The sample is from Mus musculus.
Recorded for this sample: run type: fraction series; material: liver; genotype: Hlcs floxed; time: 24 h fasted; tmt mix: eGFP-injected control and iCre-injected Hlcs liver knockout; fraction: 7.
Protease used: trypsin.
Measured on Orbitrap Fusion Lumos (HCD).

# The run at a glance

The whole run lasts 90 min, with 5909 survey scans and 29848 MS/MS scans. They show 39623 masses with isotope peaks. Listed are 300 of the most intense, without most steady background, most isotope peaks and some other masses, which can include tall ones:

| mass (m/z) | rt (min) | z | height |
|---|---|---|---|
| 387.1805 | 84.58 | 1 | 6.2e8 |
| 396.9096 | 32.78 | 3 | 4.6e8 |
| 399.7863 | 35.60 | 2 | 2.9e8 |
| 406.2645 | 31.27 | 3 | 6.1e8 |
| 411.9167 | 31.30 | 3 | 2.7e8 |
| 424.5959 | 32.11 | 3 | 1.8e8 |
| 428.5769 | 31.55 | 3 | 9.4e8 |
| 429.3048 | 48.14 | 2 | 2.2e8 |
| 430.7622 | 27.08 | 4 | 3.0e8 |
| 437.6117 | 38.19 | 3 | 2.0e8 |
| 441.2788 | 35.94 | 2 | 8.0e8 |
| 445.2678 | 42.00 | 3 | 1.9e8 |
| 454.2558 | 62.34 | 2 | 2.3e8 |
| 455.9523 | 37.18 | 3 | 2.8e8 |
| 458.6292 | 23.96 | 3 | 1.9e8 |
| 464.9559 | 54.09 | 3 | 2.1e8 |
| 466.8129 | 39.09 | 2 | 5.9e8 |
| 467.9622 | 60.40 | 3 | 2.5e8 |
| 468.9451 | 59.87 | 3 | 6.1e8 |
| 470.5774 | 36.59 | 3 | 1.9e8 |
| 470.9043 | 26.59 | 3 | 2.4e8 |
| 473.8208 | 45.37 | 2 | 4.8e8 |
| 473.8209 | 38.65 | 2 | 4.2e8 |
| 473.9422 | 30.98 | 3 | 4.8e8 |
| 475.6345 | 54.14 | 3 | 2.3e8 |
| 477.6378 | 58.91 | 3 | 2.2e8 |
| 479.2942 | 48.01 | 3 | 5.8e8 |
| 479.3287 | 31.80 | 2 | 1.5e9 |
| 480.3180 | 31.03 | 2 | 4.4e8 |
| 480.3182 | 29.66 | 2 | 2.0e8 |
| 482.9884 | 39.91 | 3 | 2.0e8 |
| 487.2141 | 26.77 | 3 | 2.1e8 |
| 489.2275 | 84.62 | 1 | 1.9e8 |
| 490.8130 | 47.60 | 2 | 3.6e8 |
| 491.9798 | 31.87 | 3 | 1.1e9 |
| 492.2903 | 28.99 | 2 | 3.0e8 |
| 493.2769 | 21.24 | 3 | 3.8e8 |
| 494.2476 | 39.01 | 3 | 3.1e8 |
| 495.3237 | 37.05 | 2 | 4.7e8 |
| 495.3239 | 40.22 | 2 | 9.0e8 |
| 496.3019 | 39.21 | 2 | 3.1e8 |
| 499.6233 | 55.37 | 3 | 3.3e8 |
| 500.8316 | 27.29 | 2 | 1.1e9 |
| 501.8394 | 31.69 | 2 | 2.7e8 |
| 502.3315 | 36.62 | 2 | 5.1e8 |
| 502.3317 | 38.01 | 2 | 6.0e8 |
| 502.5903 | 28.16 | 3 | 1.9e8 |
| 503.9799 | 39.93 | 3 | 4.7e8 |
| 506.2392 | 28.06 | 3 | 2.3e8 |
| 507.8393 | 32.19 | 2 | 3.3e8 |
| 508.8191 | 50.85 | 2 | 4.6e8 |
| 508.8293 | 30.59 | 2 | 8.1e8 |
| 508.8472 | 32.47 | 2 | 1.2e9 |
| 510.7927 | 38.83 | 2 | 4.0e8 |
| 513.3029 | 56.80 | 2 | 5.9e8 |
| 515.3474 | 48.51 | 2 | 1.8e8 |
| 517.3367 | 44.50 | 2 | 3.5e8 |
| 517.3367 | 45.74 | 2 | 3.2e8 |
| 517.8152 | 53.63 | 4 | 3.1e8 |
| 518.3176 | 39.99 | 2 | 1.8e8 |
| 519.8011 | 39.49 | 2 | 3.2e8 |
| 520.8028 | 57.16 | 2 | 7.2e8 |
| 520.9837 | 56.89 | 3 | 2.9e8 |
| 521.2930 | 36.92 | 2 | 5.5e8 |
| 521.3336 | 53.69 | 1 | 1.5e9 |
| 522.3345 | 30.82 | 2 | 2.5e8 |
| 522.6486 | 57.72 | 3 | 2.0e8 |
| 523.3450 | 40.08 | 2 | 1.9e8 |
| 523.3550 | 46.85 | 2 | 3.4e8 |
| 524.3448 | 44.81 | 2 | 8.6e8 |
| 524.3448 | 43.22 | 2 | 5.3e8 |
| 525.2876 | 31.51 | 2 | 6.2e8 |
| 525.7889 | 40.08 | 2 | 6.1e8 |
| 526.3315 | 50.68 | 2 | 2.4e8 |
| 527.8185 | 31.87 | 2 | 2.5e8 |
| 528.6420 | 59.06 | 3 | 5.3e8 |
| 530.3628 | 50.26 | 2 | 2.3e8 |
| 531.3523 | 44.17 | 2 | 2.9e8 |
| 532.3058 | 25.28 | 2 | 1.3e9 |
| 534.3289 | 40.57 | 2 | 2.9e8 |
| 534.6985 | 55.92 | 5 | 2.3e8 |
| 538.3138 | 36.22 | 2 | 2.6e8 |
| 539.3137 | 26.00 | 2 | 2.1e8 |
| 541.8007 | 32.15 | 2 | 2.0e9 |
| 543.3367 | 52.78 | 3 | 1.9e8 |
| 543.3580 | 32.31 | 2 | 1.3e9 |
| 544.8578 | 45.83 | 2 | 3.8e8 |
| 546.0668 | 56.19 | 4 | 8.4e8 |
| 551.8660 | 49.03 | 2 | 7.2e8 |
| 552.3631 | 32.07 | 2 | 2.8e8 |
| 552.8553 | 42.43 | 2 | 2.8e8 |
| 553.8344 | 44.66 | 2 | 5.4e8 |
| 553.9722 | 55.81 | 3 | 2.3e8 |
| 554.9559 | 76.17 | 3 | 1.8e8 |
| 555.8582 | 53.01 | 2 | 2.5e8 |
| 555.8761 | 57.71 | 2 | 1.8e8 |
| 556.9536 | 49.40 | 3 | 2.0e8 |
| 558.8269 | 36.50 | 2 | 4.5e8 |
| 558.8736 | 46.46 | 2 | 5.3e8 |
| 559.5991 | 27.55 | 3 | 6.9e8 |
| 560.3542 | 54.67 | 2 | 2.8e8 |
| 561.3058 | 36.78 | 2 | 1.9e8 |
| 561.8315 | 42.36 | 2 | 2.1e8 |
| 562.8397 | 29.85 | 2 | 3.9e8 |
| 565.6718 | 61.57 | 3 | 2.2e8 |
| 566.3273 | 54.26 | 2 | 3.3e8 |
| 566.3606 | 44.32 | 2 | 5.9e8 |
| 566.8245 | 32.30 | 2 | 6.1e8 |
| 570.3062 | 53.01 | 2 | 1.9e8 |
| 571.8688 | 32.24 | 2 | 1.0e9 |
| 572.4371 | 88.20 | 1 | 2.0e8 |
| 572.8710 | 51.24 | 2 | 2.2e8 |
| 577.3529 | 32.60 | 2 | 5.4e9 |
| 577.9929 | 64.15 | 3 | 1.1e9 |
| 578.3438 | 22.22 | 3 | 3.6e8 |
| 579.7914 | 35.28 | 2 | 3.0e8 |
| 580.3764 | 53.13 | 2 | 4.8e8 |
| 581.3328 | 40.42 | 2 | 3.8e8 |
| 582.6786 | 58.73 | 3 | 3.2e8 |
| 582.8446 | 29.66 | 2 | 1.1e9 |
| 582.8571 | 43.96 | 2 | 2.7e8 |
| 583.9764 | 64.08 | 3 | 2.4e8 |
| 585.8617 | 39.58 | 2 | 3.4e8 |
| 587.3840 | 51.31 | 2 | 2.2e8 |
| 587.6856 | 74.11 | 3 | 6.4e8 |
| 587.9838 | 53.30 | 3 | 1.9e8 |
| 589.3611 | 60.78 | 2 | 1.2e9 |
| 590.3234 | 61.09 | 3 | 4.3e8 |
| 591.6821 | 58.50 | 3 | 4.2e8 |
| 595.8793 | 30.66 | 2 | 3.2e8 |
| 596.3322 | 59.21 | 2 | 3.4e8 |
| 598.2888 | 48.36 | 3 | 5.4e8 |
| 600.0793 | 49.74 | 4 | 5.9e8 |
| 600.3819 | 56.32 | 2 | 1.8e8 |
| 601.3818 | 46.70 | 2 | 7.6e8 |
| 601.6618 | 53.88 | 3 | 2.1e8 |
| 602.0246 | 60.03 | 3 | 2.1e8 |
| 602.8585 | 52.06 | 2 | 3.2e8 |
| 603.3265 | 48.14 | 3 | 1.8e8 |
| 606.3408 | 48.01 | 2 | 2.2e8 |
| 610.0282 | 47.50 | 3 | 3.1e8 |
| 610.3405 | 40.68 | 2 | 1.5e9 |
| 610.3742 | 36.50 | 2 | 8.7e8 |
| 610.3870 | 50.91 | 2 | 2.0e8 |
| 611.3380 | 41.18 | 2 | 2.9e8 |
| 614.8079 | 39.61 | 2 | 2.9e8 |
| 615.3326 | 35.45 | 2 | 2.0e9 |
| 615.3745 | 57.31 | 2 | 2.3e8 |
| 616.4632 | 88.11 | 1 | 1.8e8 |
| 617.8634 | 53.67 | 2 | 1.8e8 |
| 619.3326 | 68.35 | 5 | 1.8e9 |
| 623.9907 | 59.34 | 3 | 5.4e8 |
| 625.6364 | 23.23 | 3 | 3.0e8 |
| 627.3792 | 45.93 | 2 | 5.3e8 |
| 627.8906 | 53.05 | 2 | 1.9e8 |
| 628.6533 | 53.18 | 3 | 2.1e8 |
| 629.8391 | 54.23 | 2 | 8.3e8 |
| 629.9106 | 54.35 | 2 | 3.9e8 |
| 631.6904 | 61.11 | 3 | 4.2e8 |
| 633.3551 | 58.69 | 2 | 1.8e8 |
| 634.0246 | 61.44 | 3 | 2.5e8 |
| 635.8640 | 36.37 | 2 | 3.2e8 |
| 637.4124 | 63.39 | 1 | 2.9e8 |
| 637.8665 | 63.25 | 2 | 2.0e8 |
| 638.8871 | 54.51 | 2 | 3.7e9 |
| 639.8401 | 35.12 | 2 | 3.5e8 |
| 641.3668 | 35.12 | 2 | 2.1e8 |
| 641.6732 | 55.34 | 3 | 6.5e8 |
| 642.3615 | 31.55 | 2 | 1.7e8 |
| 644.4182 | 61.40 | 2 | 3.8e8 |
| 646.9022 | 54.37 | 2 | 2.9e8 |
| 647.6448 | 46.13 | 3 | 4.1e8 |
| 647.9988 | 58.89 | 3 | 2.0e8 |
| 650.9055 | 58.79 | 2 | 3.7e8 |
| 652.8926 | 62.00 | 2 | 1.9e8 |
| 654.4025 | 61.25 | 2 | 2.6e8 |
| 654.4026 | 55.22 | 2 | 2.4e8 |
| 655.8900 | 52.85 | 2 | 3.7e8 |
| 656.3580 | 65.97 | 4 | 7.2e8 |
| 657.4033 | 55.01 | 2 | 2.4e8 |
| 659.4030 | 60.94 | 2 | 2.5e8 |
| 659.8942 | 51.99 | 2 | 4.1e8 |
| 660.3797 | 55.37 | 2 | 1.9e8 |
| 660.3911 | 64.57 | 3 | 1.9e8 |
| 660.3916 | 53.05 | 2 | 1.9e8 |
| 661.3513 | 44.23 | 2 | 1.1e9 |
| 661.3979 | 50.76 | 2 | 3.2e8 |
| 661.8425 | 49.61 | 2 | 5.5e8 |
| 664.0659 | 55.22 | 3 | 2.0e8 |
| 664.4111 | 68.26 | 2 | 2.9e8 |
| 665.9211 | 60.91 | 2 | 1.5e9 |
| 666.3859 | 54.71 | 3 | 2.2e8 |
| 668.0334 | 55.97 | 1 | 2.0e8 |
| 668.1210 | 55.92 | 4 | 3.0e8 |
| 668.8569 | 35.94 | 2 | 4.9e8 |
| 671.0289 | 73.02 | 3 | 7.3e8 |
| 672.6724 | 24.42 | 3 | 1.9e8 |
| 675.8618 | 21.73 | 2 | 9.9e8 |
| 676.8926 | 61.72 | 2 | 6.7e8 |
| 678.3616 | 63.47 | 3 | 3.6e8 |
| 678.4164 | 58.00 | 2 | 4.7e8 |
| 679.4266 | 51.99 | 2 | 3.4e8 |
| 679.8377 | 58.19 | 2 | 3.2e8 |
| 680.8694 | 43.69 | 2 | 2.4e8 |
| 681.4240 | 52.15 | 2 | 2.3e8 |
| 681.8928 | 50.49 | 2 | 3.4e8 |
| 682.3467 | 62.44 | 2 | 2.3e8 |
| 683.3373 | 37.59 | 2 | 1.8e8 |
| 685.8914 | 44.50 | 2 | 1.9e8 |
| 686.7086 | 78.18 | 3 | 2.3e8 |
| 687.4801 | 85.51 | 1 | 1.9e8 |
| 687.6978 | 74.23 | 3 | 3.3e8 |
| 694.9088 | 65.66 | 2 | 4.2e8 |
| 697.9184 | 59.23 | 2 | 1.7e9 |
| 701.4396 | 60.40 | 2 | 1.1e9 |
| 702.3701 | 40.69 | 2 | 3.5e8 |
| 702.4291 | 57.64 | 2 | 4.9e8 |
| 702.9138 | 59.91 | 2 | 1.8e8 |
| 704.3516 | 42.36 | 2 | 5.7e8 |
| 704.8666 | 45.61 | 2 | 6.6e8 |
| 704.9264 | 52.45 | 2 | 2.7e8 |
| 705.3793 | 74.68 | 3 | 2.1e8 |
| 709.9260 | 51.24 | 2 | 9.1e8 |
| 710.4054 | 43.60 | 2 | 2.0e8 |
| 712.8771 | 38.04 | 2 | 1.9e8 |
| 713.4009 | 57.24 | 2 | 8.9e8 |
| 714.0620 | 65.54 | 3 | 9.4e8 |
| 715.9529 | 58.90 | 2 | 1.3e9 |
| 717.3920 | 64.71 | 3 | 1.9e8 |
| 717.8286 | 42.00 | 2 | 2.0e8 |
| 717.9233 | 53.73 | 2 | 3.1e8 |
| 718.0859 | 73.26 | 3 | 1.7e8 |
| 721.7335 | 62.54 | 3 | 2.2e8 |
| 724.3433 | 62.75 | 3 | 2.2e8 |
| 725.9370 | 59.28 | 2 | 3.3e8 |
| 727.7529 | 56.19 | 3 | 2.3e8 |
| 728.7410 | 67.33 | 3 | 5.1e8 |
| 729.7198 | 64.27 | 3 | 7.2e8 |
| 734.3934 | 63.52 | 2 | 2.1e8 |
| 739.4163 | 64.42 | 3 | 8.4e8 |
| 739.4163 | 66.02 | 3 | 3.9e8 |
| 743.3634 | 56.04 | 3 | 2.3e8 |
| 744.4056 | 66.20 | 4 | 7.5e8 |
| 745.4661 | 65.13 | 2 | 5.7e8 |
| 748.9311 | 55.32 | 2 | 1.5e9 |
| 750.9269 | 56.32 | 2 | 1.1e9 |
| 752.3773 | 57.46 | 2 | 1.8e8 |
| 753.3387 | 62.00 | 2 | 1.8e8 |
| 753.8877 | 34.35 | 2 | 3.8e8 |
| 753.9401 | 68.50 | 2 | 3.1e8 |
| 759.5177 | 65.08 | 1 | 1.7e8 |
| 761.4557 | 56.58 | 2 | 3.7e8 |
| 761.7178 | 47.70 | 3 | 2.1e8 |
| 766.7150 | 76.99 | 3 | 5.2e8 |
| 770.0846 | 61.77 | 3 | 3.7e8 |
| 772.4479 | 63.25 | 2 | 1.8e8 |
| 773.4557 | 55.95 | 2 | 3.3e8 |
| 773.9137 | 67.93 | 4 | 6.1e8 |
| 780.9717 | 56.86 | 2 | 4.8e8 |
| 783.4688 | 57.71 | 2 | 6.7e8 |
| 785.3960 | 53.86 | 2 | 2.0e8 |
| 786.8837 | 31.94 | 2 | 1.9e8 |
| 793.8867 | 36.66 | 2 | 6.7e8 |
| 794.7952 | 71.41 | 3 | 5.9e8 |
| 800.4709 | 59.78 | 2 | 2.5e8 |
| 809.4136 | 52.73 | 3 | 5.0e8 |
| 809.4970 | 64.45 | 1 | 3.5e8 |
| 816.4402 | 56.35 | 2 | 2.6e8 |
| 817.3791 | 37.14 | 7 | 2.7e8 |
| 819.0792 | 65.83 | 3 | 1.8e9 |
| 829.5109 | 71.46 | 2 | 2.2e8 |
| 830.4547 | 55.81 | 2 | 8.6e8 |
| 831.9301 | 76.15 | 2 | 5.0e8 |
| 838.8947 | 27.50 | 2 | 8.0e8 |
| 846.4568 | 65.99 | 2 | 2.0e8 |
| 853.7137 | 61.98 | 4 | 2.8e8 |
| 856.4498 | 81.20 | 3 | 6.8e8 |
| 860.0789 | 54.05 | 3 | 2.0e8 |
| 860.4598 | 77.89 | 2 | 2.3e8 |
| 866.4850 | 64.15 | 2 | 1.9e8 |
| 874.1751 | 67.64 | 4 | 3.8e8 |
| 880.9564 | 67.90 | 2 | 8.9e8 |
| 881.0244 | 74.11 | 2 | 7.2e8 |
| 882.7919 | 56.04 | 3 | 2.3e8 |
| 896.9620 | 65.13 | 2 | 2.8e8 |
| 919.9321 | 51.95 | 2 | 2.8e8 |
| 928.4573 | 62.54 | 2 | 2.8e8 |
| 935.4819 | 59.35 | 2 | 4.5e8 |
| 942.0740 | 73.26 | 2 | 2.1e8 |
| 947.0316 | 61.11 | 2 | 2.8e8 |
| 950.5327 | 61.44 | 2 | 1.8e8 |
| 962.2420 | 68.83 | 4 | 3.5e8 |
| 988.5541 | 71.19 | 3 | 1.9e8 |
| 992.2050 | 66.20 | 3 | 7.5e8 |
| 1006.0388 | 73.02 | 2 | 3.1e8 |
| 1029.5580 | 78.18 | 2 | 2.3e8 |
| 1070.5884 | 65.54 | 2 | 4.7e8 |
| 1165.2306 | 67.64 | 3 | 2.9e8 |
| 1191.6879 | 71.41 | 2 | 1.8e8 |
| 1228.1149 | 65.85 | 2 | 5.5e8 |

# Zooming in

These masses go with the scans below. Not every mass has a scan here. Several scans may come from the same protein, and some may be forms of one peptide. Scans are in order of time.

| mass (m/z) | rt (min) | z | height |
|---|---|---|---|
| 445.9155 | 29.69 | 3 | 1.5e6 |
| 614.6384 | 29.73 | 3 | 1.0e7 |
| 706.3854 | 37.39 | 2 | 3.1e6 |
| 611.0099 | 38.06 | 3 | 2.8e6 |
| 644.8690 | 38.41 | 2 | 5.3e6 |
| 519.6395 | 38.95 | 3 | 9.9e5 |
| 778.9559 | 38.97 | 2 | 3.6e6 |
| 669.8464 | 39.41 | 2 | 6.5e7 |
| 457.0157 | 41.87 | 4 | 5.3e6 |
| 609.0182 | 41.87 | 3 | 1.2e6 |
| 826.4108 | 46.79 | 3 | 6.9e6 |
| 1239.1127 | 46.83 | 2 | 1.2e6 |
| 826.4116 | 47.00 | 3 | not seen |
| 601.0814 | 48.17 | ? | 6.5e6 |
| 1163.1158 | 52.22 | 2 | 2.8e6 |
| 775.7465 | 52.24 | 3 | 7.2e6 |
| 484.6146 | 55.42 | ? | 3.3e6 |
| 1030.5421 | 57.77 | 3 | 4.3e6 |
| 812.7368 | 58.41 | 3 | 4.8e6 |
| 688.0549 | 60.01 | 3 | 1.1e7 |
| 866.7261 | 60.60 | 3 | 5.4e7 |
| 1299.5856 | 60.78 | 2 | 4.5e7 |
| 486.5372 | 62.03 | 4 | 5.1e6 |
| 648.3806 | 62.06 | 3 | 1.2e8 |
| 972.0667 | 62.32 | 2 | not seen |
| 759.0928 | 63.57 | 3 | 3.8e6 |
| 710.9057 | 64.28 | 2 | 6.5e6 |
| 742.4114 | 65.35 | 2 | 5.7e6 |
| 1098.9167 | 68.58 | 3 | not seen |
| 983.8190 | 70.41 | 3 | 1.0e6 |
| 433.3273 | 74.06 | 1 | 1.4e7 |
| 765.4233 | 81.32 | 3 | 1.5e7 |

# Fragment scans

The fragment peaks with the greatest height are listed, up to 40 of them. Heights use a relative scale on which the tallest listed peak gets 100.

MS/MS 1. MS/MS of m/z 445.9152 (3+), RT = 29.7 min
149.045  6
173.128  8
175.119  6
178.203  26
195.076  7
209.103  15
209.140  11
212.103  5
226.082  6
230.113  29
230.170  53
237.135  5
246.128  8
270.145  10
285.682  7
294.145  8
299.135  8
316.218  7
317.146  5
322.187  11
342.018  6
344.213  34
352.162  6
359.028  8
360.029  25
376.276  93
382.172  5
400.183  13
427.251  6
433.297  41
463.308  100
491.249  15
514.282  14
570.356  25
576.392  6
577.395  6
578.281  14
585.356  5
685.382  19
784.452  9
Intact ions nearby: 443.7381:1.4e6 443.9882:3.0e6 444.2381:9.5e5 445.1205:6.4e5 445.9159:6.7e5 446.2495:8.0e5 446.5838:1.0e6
Assignments: no ion series assigned
ID: not identified

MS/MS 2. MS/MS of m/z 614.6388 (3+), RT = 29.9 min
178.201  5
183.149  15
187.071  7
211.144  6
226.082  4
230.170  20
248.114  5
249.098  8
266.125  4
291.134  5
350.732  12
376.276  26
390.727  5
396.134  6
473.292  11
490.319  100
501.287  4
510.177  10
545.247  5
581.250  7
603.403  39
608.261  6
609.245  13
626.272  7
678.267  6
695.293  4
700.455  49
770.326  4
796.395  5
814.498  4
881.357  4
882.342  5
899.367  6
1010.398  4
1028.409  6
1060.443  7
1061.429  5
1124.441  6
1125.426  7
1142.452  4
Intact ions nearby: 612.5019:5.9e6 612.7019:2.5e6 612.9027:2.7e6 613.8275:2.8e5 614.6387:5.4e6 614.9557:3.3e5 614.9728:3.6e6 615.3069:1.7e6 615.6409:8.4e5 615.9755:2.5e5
Assignments: y1 (376.276), y2 (490.319), y3 (603.403), y4 (700.455), y4^2 (350.732), y5 (814.498), b2 (266.125), b5 (626.272), b7 (770.326), b8 (899.367), b9 (1028.409), b10 (1142.452), y2-NH3 (473.292), b2-H2O (248.114), b2-NH3 (249.098), b3-NH3 (396.134), b4-NH3 (510.177), b5-H2O (608.261), b5-NH3 (609.245), b6-H2O (695.293), b8-H2O (881.357), b8-NH3 (882.342), b9-H2O (1010.398), b10-H2O (1124.441), b10-NH3 (1125.426), internal PL-CO (183.149), internal GE (187.071), internal PL (211.144), cleaved tag (230.170)
ID: QHM[Oxidation]NVSGEENPLNK[TMT6plex], 99%
From: Aminopeptidase B (Rnpep, Q8VCT3)

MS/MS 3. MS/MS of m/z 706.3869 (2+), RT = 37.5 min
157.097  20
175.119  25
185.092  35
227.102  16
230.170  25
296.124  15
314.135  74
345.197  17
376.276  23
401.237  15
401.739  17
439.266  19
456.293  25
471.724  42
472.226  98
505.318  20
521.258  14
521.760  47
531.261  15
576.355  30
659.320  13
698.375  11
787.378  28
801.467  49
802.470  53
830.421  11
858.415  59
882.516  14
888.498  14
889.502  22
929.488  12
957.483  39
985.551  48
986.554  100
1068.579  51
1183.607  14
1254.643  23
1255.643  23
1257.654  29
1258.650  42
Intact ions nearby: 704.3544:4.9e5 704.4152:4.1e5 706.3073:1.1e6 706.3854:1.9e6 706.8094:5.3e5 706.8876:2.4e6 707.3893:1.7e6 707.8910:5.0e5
Assignments: y1 (376.276), y2 (505.318), y3 (576.355), y5 (801.467), y5^2 (401.237), y6 (888.498), y7 (985.551), b2 (185.092), b3 (314.135), b3-H2O (296.124), a2 (157.097), cleaved tag (230.170)
ID: SPELPSPQAEK[TMT6plex], 99%
From: Mitochondrial disaggregase (Clpb, Q60649)

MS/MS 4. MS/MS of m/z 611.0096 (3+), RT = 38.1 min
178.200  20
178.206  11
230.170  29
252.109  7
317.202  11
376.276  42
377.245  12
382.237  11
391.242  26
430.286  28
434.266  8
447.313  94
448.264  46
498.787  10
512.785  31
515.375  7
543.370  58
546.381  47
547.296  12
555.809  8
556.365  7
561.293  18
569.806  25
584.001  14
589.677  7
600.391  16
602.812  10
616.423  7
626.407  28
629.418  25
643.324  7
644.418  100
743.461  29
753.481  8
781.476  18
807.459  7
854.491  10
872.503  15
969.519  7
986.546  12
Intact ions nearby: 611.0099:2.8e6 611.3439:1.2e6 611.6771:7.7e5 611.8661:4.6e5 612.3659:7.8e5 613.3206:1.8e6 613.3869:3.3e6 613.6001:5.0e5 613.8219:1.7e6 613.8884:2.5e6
Assignments: y1 (376.276), y2 (447.313), y3 (546.381), y5 (807.459), b1 (317.202), b2 (430.286), b3 (543.370), b4 (644.418), b5 (781.476), b5^2 (391.242), b6^2 (448.264), b7^2 (512.785), b8^2 (569.806), b9^2 (643.324), y4-CH4SO (629.418), y5-CH4SO (743.461), y6-CH4SO (872.503), y7-CH4SO (986.546), b4-H2O (626.407), b5-H2O^2 (382.237), b8-NH3^2 (561.293), a3 (515.375), a4 (616.423), a5 (753.481), parent-CH4SO^3 (589.677), internal HN (252.109), cleaved tag (230.170)
ID: [TMT6plex]-SLLTHNENM[Oxidation]VAK[TMT6plex], 99%
From: Large ribosomal subunit protein uL1 (Rpl10a, P53026)

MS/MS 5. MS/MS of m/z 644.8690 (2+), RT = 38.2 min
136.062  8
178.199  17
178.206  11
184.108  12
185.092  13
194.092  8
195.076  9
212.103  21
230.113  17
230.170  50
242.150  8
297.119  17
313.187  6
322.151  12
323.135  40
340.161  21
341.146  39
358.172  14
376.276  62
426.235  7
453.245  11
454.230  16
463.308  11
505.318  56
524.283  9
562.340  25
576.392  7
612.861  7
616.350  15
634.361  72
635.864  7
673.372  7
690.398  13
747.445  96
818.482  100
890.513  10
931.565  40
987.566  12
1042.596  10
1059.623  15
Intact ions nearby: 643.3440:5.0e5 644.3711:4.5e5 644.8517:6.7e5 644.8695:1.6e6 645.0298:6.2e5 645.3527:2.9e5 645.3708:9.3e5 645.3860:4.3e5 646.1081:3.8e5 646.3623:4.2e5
Assignments: y1 (376.276), y2 (505.318), y3 (634.361), y4 (747.445), y5 (818.482), y6 (931.565), y7 (1059.623), b2 (230.113), b3 (358.172), y3-H2O (616.350), y7-NH3 (1042.596), b2-H2O (212.103), b3-H2O (340.161), b3-NH3 (341.146), b4-H2O (453.245), b4-NH3 (454.230), b5-H2O (524.283), parent-H2O^2 (635.864), internal QL (242.150), internal QLA (313.187), cleaved tag (230.170)
ID: QTQLALEEK[TMT6plex], 99%
From: Plasmalemma vesicle-associated protein (Plvap, Q91VC4)

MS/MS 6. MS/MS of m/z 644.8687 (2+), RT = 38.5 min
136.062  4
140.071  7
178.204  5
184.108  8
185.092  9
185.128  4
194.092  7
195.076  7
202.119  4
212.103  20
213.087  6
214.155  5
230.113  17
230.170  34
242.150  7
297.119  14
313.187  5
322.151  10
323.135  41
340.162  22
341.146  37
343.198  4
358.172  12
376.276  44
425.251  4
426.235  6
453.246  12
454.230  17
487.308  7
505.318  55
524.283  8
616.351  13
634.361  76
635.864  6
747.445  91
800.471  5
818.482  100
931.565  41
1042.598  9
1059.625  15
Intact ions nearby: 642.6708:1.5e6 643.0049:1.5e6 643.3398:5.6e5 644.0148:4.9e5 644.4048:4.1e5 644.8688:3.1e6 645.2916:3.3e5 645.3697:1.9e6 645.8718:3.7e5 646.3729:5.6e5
The same precursor as scan 5 and at about the same time. The peaks in common include scan 5's b3, y1, y2, y3, y4, y5, y6 and y7.
Assignments: y1 (376.276), y2 (505.318), y3 (634.361), y4 (747.445), y5 (818.482), y6 (931.565), y7 (1059.625), b2 (230.113), b3 (358.172), y2-H2O (487.308), y3-H2O (616.351), y5-H2O (800.471), y7-NH3 (1042.598), b2-H2O (212.103), b2-NH3 (213.087), b3-H2O (340.162), b3-NH3 (341.146), b4-H2O (453.246), b4-NH3 (454.230), b5-H2O (524.283), a2 (202.119), parent-H2O^2 (635.864), internal LA (185.128), internal QL-CO (214.155), internal QL (242.150), internal QLA (313.187), internal TQL (343.198), cleaved tag (230.170)
ID: QTQLALEEK[TMT6plex], 99%
From: Plasmalemma vesicle-associated protein (Plvap, Q91VC4)

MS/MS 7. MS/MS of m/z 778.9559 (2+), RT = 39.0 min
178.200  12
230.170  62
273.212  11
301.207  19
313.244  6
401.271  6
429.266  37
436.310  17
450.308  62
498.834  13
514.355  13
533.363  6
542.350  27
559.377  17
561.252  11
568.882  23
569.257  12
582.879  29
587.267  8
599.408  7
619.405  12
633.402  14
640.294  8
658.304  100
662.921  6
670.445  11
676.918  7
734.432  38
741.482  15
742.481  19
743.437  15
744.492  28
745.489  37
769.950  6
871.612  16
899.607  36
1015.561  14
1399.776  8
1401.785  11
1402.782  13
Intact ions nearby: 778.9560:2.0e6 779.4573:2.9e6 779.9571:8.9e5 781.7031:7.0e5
Assignments: y6 (561.252), y7 (658.304), y8 (1015.561), b1 (301.207), b2 (429.266), b3 (542.350), b4 (899.607), b5^2 (498.834), b7^2 (582.879), b8^2 (633.402), b9^2 (676.918), b10^2 (734.432), y7-H2O (640.294), a1 (273.212), a2 (401.271), a3 (514.355), a4 (871.612), parent-H2O^2 (769.950), internal PPATSD (569.257), internal QLK[TMT6plex] (599.408), cleaved tag (230.170)
ID: [TMT6plex]-AQLK[TMT6plex]PPATSDA, 99%
From: Integrin alpha-5 (Itga5, P11688)

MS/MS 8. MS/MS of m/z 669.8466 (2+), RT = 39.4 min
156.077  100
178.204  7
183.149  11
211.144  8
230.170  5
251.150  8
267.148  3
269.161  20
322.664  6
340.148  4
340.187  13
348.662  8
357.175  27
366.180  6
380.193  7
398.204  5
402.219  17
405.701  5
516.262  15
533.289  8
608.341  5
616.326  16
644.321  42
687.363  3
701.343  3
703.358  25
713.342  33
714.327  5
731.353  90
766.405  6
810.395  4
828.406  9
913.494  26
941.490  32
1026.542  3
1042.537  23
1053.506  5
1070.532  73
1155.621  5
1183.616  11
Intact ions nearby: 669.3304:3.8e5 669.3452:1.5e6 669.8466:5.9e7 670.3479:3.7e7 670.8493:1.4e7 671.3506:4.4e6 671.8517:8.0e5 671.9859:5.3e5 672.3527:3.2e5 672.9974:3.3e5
Assignments: no ion series assigned
ID: none found

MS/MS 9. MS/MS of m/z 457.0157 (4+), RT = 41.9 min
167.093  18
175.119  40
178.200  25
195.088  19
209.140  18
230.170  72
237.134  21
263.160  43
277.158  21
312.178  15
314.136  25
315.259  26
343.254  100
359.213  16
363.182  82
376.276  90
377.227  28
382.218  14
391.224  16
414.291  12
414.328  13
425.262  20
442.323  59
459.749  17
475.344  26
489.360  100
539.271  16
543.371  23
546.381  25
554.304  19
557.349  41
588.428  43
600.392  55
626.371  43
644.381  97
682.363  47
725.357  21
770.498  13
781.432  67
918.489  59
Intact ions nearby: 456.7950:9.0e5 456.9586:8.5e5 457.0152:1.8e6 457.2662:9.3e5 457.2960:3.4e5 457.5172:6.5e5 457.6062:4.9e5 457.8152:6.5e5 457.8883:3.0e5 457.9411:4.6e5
Assignments: y1 (175.119), y2 (312.178), y3 (425.262), y4 (554.304), y5 (682.363), y6 (781.432), y6^2 (391.224), y7 (918.489), y7^2 (459.749), b1 (343.254), b2 (442.323), b3 (543.371), b4 (600.392), b6 (770.498), y6-H2O^2 (382.218), a1 (315.259), a2 (414.328), internal GH-CO (167.093), internal GH (195.088), internal HV-CO (209.140), internal HV (237.134), cleaved tag (230.170)
ID: [TMT6plex]-LVTGIGHHVQELHR, 99%
From: Apolipoprotein A-V (Apoa5, Q8C7G5)

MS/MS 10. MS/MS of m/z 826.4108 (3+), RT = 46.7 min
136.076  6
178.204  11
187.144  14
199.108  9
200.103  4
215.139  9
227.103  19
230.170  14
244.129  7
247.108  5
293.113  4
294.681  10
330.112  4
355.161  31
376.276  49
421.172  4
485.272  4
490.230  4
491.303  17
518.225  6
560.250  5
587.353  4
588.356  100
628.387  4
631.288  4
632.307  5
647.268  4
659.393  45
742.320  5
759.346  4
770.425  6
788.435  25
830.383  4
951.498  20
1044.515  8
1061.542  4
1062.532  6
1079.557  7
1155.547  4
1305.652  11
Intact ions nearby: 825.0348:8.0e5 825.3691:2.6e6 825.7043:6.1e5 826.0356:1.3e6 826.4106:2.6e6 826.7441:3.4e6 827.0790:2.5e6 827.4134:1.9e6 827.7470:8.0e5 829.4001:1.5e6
Assignments: y1 (376.276), y2 (491.303), y3 (588.356), y3^2 (294.681), y4 (659.393), y5 (788.435), y6 (951.498), y7 (1079.557), y9 (1305.652), b2 (215.139), b5 (485.272), b6 (632.307), b10 (1044.515), y5-H2O (770.425), y7-H2O (1061.542), y7-NH3 (1062.532), b11-NH3 (1155.547), a2 (187.144), internal PE-CO (199.108), internal AQ (200.103), internal PE (227.103), internal YE (293.113), internal QPE (355.161), internal EQY (421.172), internal PEQY (518.225), internal PEQYE (647.268), imm(Y) (136.076), cleaved tag (230.170)
ID: TLAQAM[Oxidation]LNNAQPEQYEAPDK[TMT6plex], 99%
From: Transportin-1 (Tnpo1, Q8BFY9)

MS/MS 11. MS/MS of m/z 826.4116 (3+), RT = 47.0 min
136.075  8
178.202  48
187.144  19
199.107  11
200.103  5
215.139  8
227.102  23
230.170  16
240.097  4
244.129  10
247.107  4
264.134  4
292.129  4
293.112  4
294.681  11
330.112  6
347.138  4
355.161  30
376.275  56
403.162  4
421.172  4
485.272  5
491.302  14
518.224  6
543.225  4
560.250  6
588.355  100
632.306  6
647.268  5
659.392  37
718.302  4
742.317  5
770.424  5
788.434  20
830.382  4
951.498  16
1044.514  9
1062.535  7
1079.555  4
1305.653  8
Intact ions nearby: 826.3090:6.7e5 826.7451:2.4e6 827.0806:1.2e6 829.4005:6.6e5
Same precursor as scan 10 and at about the same time. Recurring here: that scan's y2, y3, y3^2, y4, y5, y6, y7 and y9.
Assignments: y1 (376.275), y2 (491.302), y3 (588.355), y3^2 (294.681), y4 (659.392), y5 (788.434), y6 (951.498), y7 (1079.555), y9 (1305.653), b2 (215.139), b5 (485.272), b6 (632.306), b10 (1044.514), y5-H2O (770.424), y7-NH3 (1062.535), a2 (187.144), internal PE-CO (199.107), internal AQ (200.103), internal PE (227.102), internal QY-CO (264.134), internal QY (292.129), internal YE (293.112), internal QAM[Oxidation] (347.138), internal QPE (355.161), internal EQY-H2O (403.162), internal EQY (421.172), internal PEQY (518.224), internal PEQYE (647.268), internal PEQYEA (718.302), imm(Y) (136.075), cleaved tag (230.170)
ID: TLAQAM[Oxidation]LNNAQPEQYEAPDK[TMT6plex], 99%
From: Transportin-1 (Tnpo1, Q8BFY9)

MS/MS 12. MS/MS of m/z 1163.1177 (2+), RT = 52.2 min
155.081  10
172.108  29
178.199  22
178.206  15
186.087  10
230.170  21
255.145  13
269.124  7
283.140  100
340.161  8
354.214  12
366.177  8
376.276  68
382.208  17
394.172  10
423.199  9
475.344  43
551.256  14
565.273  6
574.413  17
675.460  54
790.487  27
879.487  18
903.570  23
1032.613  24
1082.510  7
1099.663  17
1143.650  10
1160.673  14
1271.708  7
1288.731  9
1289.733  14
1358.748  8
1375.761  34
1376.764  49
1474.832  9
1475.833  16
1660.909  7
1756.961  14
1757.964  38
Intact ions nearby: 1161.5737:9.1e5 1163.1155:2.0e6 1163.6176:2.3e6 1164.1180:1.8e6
Assignments: y1 (376.276), y2 (475.344), y3 (574.413), y4 (675.460), y5 (790.487), y6 (903.570), y7 (1032.613), y8 (1160.673), y9 (1288.731), y10 (1375.761), y11 (1474.832), y14 (1756.961), b3 (186.087), y8-NH3 (1143.650), y9-NH3 (1271.708), y10-NH3 (1358.748), b4-H2O (269.124), b5-H2O (366.177), b6-H2O (423.199), b7-H2O (551.256), internal PG (155.081), internal PGQ (283.140), internal GQPG (340.161), internal PGQV (382.208), internal PGQPGQ (565.273), cleaved tag (230.170), y10 M+1 (1376.764), y11 M+1 (1475.833)
ID: GAGTPGQPGQVSQQELDTVVK[TMT6plex], 99%
From: Protein ERGIC-53 (Lman1, Q9D0F3)

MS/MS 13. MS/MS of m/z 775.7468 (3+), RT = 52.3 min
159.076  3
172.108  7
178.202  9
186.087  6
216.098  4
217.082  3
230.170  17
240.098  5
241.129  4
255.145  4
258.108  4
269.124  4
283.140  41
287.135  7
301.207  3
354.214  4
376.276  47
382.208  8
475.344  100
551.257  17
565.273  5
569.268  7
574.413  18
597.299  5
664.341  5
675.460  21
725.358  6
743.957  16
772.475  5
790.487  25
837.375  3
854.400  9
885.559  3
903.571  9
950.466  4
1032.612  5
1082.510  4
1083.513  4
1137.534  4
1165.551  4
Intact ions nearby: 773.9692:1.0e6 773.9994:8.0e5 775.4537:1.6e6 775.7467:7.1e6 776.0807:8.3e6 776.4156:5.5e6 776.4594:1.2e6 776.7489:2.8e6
Same neutral mass as scan 12, at another charge and at about the same time. Recurring here: scan 12's b3, y1, y2, y3, y4, y5, y6 and y7.
Assignments: y1 (376.276), y2 (475.344), y3 (574.413), y4 (675.460), y5 (790.487), y6 (903.571), y7 (1032.612), b3 (186.087), b4 (287.135), b7 (569.268), b11 (950.466), b13 (1165.551), y5-H2O (772.475), y6-H2O (885.559), b4-H2O (269.124), b7-H2O (551.257), internal GT (159.076), internal SQ (216.098), internal DT (217.082), internal QE-H2O (240.098), internal QE (258.108), internal PGQ (283.140), internal PGQV (382.208), internal PGQPGQ (565.273), internal PGQVSQ (597.299), cleaved tag (230.170)
ID: GAGTPGQPGQVSQQELDTVVK[TMT6plex], 99%
From: Protein ERGIC-53 (Lman1, Q9D0F3)

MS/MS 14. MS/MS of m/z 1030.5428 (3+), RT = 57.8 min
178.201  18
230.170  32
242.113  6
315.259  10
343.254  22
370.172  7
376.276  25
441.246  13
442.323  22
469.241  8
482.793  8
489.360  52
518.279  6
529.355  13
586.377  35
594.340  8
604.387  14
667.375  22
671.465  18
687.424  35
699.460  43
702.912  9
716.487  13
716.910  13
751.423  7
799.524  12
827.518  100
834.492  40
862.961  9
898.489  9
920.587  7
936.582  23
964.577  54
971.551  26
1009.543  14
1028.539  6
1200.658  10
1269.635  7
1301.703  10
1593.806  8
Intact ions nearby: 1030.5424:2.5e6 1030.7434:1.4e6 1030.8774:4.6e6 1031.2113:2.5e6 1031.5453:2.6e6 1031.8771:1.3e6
Assignments: y1 (376.276), y2 (489.360), y3 (604.387), y4 (751.423), y5 (898.489), y6^2 (518.279), b1 (343.254), b2 (442.323), b3 (529.355), b4 (586.377), b5 (699.460), b6 (827.518), b7 (964.577), b7^2 (482.793), b12^2 (667.375), b13^2 (716.910), b15^2 (862.961), y4-CH4SO (687.424), y5-CH4SO (834.492), y6-CH4SO (971.551), y8-CH4SO (1200.658), y9-CH4SO (1301.703), y11-CH4SO (1593.806), b10-H2O^2 (594.340), a1 (315.259), a5 (671.465), a6 (799.524), a7 (936.582), internal PGS (242.113), internal PGSAG (370.172), internal PGSAGV (469.241), cleaved tag (230.170)
ID: [TMT6plex]-LVSGIQHPGSAGVYETTQHFM[Oxidation]DIK[TMT6plex], 99%
From: Protein ERGIC-53 (Lman1, Q9D0F3)

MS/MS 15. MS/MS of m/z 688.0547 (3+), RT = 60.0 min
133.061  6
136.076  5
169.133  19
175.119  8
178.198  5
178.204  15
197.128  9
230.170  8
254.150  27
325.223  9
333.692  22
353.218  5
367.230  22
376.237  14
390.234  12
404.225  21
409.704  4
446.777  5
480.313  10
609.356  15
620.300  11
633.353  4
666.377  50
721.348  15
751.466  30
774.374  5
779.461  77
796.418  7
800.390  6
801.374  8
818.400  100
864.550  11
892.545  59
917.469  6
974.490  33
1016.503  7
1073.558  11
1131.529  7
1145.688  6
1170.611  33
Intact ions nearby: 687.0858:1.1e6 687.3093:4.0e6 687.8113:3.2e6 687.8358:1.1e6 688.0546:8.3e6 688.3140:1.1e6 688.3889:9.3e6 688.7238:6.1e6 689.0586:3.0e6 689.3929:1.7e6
Assignments: y1 (175.119), y3 (404.225), y5 (620.300), y6 (721.348), y7 (818.400), y7^2 (409.704), y8 (917.469), y9 (974.490), y10 (1073.558), y11 (1170.611), b1 (367.230), b2 (480.313), b3 (609.356), b4 (666.377), b4^2 (333.692), b5 (779.461), b5^2 (390.234), b6 (892.545), b6^2 (446.777), b9 (1145.688), y7-H2O (800.390), y7-NH3 (801.374), a5 (751.466), a6 (864.550), internal PV-CO (169.133), internal PV (197.128), internal PVG (254.150), internal PVGV (353.218), cleaved tag (230.170)
ID: [TMT6plex]-HLEGLLPVGVPTTDTQR, 99%
From: Sodium-coupled neutral amino acid transporter 3 (Slc38a3, Q9DCP2)

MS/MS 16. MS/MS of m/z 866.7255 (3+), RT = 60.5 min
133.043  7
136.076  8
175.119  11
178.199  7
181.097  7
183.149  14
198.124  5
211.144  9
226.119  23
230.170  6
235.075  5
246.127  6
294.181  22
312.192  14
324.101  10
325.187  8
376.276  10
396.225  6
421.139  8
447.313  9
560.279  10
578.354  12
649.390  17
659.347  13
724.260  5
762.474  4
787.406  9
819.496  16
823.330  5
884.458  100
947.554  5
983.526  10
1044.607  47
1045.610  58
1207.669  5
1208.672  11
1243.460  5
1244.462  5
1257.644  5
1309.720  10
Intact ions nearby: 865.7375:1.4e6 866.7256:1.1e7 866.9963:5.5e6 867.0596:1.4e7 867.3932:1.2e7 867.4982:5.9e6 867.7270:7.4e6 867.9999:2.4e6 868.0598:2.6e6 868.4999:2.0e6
Assignments: y1 (175.119), y5 (560.279), y6 (659.347), y7 (787.406), y8 (884.458), y9 (983.526), b2 (324.101), b6 (724.260), b7 (823.330), b11 (1243.460), internal VPQ (325.187), internal PQVA (396.225), internal SM[Oxidation]AD (421.139), imm(C(cam)) (133.043), imm(Y) (136.076), b11 M+1 (1244.462)
ID: YC[Carbamidomethyl]VGDEVSM[Oxidation]ADVC[Carbamidomethyl]LVPQVANAER, 90%
From: Maleylacetoacetate isomerase (Gstz1, Q9WVL0)

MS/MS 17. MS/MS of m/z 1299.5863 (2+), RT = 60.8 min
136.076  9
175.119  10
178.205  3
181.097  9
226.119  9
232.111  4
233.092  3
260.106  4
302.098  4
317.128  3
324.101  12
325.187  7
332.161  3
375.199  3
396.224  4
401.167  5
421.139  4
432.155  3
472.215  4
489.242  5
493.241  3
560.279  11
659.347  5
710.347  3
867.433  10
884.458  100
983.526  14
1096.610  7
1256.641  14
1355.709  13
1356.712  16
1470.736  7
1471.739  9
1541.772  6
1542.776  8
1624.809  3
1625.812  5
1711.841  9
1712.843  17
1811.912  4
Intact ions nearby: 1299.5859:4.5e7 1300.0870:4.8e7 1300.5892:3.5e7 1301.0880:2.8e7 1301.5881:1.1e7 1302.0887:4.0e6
The same neutral mass as scan 16, at another charge and at about the same time. Recurring here: scan 16's b2, y1, y5, y6, y8 and y9.
Assignments: y1 (175.119), y3 (375.199), y4 (489.242), y5 (560.279), y6 (659.347), y8 (884.458), y9 (983.526), y10 (1096.610), y11 (1256.641), y12 (1355.709), y13 (1470.736), y14 (1541.772), b2 (324.101), y4-NH3 (472.215), y8-NH3 (867.433), y15-CH4SO (1624.809), y16-CH4SO (1711.841), internal PQ (226.119), internal C[Carbamidomethyl]V-CO (232.111), internal C[Carbamidomethyl]V (260.106), internal GDE (302.098), internal C[Carbamidomethyl]VG (317.128), internal VPQ (325.187), internal PQVA (396.224), internal VGDE (401.167), internal SM[Oxidation]AD (421.139), internal C[Carbamidomethyl]VGD (432.155), imm(Y) (136.076), y12 M+1 (1356.712), y13 M+1 (1471.739), y14 M+1 (1542.776), y15-CH4SO M+1 (1625.812), y16-CH4SO M+1 (1712.843)
ID: YC[Carbamidomethyl]VGDEVSM[Oxidation]ADVC[Carbamidomethyl]LVPQVANAER, 99%
From: Maleylacetoacetate isomerase (Gstz1, Q9WVL0)

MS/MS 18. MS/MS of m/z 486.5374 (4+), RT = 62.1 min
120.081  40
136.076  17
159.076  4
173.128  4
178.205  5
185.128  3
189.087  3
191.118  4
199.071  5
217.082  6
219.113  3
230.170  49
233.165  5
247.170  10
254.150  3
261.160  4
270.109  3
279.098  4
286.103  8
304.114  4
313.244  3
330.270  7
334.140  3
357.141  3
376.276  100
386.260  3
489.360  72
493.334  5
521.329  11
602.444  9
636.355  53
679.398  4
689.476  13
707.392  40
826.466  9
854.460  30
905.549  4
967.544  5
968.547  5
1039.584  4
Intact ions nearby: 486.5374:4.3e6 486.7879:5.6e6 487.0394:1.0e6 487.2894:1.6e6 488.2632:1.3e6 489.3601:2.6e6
Assignments: y1 (376.276), y2 (489.360), y3 (602.444), y4 (689.476), y6 (905.549), b2 (521.329), b3 (636.355), b4 (707.392), b5 (854.460), b6 (967.544), a1 (330.270), a2 (493.334), a4 (679.398), a5 (826.466), internal AS (159.076), internal LA (185.128), internal SE-CO (189.087), internal AF-CO (191.118), internal SE-H2O (199.071), internal SE (217.082), internal AF (219.113), internal FL-CO (233.165), internal FL (261.160), internal YD (279.098), internal SES-H2O (286.103), internal SES (304.114), internal DAF (334.140), imm(F) (120.081), imm(Y) (136.076), cleaved tag (230.170), b6 M+1 (968.547)
ID: K[TMT6plex]YDAFLASESLIK[TMT6plex], 95%
From: Large ribosomal subunit protein uL1 (Rpl10a, P53026)

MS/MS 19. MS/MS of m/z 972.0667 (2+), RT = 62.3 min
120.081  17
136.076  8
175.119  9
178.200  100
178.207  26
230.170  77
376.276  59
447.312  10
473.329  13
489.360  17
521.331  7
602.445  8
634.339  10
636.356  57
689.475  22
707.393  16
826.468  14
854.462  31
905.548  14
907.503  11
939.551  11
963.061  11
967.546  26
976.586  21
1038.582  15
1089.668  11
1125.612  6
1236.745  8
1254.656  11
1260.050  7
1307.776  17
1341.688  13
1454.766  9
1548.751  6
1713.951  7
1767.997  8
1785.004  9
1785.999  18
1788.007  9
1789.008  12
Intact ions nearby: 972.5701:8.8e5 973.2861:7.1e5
The same neutral mass as scan 18, in a different charge state and at about the same time. Shared peaks include that scan's b4, b5, b6, y1, y2, y3, y4 and y6.
Assignments: y1 (376.276), y2 (489.360), y3 (602.445), y4 (689.475), y6 (905.548), y7 (976.586), y8 (1089.668), y9 (1236.745), y10 (1307.776), b2 (521.331), b3 (636.356), b4 (707.393), b5 (854.462), b6 (967.546), b7 (1038.582), b8 (1125.612), b9 (1254.656), b10 (1341.688), b11 (1454.766), a5 (826.468), a6 (939.551), parent-H2O^2 (963.061), imm(F) (120.081), imm(Y) (136.076), cleaved tag (230.170)
ID: K[TMT6plex]YDAFLASESLIK[TMT6plex], 85%; or [TMT6plex]-KYDAFLASESLIK[TMT6plex], 15%
The site of the modification is ambiguous.
From: Large ribosomal subunit protein uL1 (Rpl10a, P53026)

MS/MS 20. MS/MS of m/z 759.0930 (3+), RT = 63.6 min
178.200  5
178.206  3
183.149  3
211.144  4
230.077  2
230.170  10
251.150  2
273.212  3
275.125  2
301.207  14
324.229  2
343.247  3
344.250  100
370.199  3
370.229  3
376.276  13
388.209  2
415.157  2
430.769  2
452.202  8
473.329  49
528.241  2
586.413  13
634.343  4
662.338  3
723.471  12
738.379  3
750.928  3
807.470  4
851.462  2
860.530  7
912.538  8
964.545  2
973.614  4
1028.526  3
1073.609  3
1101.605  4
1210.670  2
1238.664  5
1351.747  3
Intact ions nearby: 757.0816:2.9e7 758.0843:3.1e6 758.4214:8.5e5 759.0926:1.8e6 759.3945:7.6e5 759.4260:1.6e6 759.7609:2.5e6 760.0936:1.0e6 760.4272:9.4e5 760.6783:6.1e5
Assignments: y1 (376.276), y2 (473.329), y3 (586.413), y4 (723.471), y5 (860.530), y5^2 (430.769), y6 (973.614), y11^2 (750.928), y12^2 (807.470), y14^2 (912.538), b1 (301.207), b2 (452.202), b4 (662.338), a1 (273.212), a4 (634.343), internal PL-CO (183.149), internal PL (211.144), internal ND (230.077), internal LH (251.150), internal HH (275.125), internal PLL (324.229), internal LHH (388.209), internal ANDN (415.157), cleaved tag (230.170)
ID: [TMT6plex]-AC[Trioxidation]PLLANDNILHHLPK[TMT6plex], 90%
From: Arylacetamide deacetylase (Aadac, Q99PG0)

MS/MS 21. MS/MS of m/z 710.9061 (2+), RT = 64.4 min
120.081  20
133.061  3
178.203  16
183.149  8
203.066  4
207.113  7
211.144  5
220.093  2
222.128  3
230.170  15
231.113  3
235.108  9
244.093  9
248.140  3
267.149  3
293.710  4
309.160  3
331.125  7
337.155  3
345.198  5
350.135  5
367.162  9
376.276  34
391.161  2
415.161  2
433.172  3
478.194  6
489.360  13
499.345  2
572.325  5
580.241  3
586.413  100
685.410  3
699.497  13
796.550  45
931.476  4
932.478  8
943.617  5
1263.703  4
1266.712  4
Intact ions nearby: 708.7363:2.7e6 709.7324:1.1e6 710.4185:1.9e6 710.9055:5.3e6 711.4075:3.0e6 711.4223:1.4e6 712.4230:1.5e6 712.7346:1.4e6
Assignments: y1 (376.276), y2 (489.360), y3 (586.413), y4 (699.497), y5 (796.550), y6 (943.617), b2 (235.108), b3 (350.135), b4 (478.194), a2 (207.113), internal PL-CO (183.149), internal SD (203.066), internal PL (211.144), internal DQ (244.093), internal SDQ (331.125), internal DQF (391.161), imm(F) (120.081), cleaved tag (230.170)
ID: FSDQFPLPLK[TMT6plex], 99%
From: Transportin-1 (Tnpo1, Q8BFY9)

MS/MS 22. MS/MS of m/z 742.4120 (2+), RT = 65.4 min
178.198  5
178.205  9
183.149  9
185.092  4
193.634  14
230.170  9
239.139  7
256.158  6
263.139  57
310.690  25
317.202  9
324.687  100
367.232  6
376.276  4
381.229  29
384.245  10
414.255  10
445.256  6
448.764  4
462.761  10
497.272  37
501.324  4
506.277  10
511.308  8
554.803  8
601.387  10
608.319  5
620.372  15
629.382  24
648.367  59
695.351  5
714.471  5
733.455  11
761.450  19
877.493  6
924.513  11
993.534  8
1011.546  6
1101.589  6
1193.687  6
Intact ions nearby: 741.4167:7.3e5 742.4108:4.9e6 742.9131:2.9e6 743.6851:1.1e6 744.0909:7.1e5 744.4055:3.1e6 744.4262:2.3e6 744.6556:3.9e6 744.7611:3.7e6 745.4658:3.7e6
Assignments: y2 (263.139), b1 (317.202), b2 (414.255), b3 (511.308), b4 (648.367), b5 (761.450), b5^2 (381.229), b6 (924.513), b6^2 (462.761), b7 (1011.546), b7^2 (506.277), b8^2 (554.803), b7-H2O (993.534), b7-H2O^2 (497.272), a4 (620.372), a5 (733.455), internal SP (185.092), internal PPHI (445.256), internal PPHIY (608.319), internal PPHIYS (695.351), cleaved tag (230.170)
ID: [TMT6plex]-SPPHIYSPIPF, 99%
From: Lanosterol 14-alpha demethylase (Cyp51a1, Q8K0C4)

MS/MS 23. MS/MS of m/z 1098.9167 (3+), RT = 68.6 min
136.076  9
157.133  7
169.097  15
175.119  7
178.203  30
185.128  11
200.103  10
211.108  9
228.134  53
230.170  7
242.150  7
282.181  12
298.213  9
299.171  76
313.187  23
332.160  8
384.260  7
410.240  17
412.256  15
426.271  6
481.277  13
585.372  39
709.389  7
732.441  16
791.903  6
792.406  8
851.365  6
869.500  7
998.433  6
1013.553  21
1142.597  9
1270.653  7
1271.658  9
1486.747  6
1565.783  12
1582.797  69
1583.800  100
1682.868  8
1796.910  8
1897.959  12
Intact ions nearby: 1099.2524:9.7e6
Assignments: y1 (175.119), y5 (585.372), y6 (732.441), y7 (869.500), y9 (1013.553), y10 (1142.597), y11 (1270.653), y14 (1582.797), y14^2 (791.903), y14-NH3 (1565.783), internal PAL (282.181), internal ALQ (313.187), internal YPA (332.160), internal PALQ (410.240), internal LQAL (426.271), internal PALQA (481.277), imm(Y) (136.076), cleaved tag (230.170), y14^2 M+1 (792.406), y11 M+1 (1271.658), y14 M+1 (1583.800)
ID: [TMT6plex]-ALIYPALQALDTNVPSQQEGSHFPVLTR, 90%
From: Arylacetamide deacetylase (Aadac, Q99PG0)

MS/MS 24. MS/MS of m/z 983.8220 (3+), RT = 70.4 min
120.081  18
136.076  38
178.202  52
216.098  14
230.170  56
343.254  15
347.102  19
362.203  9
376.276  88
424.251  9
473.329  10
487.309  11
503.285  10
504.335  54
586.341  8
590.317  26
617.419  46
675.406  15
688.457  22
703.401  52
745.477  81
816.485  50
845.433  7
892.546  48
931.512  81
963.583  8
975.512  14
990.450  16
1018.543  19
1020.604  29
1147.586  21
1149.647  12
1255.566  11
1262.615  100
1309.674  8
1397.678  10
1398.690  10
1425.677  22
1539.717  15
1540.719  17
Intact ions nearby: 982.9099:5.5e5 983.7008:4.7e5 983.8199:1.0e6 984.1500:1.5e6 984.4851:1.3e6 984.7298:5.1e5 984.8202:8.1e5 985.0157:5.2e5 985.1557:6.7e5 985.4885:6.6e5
Assignments: y1 (376.276), y2 (504.335), y3 (617.419), y4 (688.457), y5 (745.477), y6 (892.546), y7 (963.583), y8 (1020.604), y9 (1149.647), y10 (1309.674), b1 (343.254), b2 (503.285), b3 (590.317), b4 (703.401), b5 (816.485), b6 (931.512), b7 (1018.543), b8 (1147.586), b9 (1262.615), b10 (1425.677), b11 (1539.717), y2-NH3 (487.309), a4 (675.406), a10 (1397.678), internal NT (216.098), internal C[Carbamidomethyl]EG (347.102), imm(F) (120.081), imm(Y) (136.076), cleaved tag (230.170), a10 M+1 (1398.690), b11 M+1 (1540.719)
ID: [TMT6plex]-LC[Carbamidomethyl]SLLDSEDYNTC[Carbamidomethyl]EGAFGALQK[TMT6plex], 99%
From: Transportin-1 (Tnpo1, Q8BFY9)

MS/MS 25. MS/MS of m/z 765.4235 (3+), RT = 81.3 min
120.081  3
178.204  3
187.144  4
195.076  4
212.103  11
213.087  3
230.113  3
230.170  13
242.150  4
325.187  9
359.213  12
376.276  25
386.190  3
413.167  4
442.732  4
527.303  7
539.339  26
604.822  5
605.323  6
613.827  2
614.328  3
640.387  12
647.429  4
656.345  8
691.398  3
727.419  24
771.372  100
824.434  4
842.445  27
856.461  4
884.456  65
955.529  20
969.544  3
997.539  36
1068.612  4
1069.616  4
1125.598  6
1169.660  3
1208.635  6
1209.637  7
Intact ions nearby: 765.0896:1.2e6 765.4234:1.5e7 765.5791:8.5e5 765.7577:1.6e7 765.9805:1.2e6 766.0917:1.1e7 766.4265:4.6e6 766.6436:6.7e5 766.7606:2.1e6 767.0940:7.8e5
Assignments: y1 (376.276), y2 (539.339), y3 (640.387), y4 (727.419), y5 (842.445), y6 (955.529), y7 (1068.612), y8 (1169.660), b1 (359.213), b3 (527.303), b4 (656.345), b5 (771.372), b6 (884.456), b7 (997.539), b8 (1125.598), y5-H2O (824.434), b9-H2O (1208.635), a6 (856.461), a7 (969.544), internal QT-H2O (212.103), internal QT (230.113), internal LQ (242.150), internal PAED (413.167), cleaved tag (230.170), y7 M+1 (1069.616), b9-H2O M+1 (1209.637)
ID: [TMT6plex]-EPAEDILQTLLDSTYK[TMT6plex], 99%
From: Lanosterol 14-alpha demethylase (Cyp51a1, Q8K0C4)

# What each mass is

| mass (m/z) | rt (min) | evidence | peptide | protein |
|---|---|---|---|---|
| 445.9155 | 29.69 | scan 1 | unlabelled | - |
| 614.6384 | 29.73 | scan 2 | QHM[Oxidation]NVSGEENPLNK[TMT6plex] | Rnpep |
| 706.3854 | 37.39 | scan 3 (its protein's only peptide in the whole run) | SPELPSPQAEK[TMT6plex] | Clpb (rests on one peptide) |
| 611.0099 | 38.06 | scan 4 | [TMT6plex]-SLLTHNENM[Oxidation]VAK[TMT6plex] | Rpl10a |
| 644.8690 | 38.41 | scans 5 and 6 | QTQLALEEK[TMT6plex] | Plvap |
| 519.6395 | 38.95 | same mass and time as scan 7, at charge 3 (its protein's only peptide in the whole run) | [TMT6plex]-AQLK[TMT6plex]PPATSDA | Itga5 (rests on one peptide) |
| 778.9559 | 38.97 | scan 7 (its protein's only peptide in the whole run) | [TMT6plex]-AQLK[TMT6plex]PPATSDA | Itga5 (rests on one peptide) |
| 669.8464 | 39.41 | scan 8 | unlabelled | - |
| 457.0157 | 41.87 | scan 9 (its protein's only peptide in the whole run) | [TMT6plex]-LVTGIGHHVQELHR | Apoa5 (rests on one peptide) |
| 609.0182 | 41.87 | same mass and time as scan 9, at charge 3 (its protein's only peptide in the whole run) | [TMT6plex]-LVTGIGHHVQELHR | Apoa5 (rests on one peptide) |
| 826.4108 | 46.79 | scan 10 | TLAQAM[Oxidation]LNNAQPEQYEAPDK[TMT6plex] | Tnpo1 |
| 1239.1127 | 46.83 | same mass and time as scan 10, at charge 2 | TLAQAM[Oxidation]LNNAQPEQYEAPDK[TMT6plex] | Tnpo1 |
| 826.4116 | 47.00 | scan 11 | TLAQAM[Oxidation]LNNAQPEQYEAPDK[TMT6plex] | Tnpo1 |
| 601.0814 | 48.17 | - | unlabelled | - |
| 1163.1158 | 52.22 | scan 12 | GAGTPGQPGQVSQQELDTVVK[TMT6plex] | Lman1 |
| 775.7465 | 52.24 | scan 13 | GAGTPGQPGQVSQQELDTVVK[TMT6plex] | Lman1 |
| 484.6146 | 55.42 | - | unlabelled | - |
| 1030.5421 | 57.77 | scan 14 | [TMT6plex]-LVSGIQHPGSAGVYETTQHFM[Oxidation]DIK[TMT6plex] | Lman1 |
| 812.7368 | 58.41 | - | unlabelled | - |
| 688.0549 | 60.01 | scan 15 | [TMT6plex]-HLEGLLPVGVPTTDTQR | Slc38a3 |
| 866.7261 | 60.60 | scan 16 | YC[Carbamidomethyl]VGDEVSM[Oxidation]ADVC[Carbamidomethyl]LVPQVANAER | Gstz1 |
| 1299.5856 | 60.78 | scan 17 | YC[Carbamidomethyl]VGDEVSM[Oxidation]ADVC[Carbamidomethyl]LVPQVANAER | Gstz1 |
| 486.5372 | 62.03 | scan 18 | K[TMT6plex]YDAFLASESLIK[TMT6plex] | Rpl10a |
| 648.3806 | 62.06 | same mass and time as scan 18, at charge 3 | K[TMT6plex]YDAFLASESLIK[TMT6plex] | Rpl10a |
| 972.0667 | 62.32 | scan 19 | K[TMT6plex]YDAFLASESLIK[TMT6plex] (site uncertain) | Rpl10a |
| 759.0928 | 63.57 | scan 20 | [TMT6plex]-AC[Trioxidation]PLLANDNILHHLPK[TMT6plex] | Aadac |
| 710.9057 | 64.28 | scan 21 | FSDQFPLPLK[TMT6plex] | Tnpo1 |
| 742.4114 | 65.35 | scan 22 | [TMT6plex]-SPPHIYSPIPF | Cyp51a1 |
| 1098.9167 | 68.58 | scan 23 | [TMT6plex]-ALIYPALQALDTNVPSQQEGSHFPVLTR | Aadac |
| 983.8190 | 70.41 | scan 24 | [TMT6plex]-LC[Carbamidomethyl]SLLDSEDYNTC[Carbamidomethyl]EGAFGALQK[TMT6plex] | Tnpo1 |
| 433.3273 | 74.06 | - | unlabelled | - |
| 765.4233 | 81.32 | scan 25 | [TMT6plex]-EPAEDILQTLLDSTYK[TMT6plex] | Cyp51a1 |

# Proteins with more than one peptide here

- Scans 4, 18 and 19: 2 peptides of Large ribosomal subunit protein uL1 (Rpl10a, P53026). These scans cover residues 106-118 and 136-147 of its 217 residues.
- Scans 10, 11, 21 and 24: 3 peptides of Transportin-1 (Tnpo1, Q8BFY9). These scans cover residues 141-162, 627-646 and 880-889 of its 898 residues.
- Scans 12, 13 and 14: 2 peptides of Protein ERGIC-53 (Lman1, Q9D0F3). These scans cover residues 382-402 and 424-447 of its 517 residues.
- Scans 20 and 23: 2 peptides of Arylacetamide deacetylase (Aadac, Q99PG0). These scans cover residues 215-242 and 318-333 of its 398 residues.
- Scans 22 and 25: 2 peptides of Lanosterol 14-alpha demethylase (Cyp51a1, Q8K0C4). These scans cover residues 60-70 and 276-291 of its 503 residues.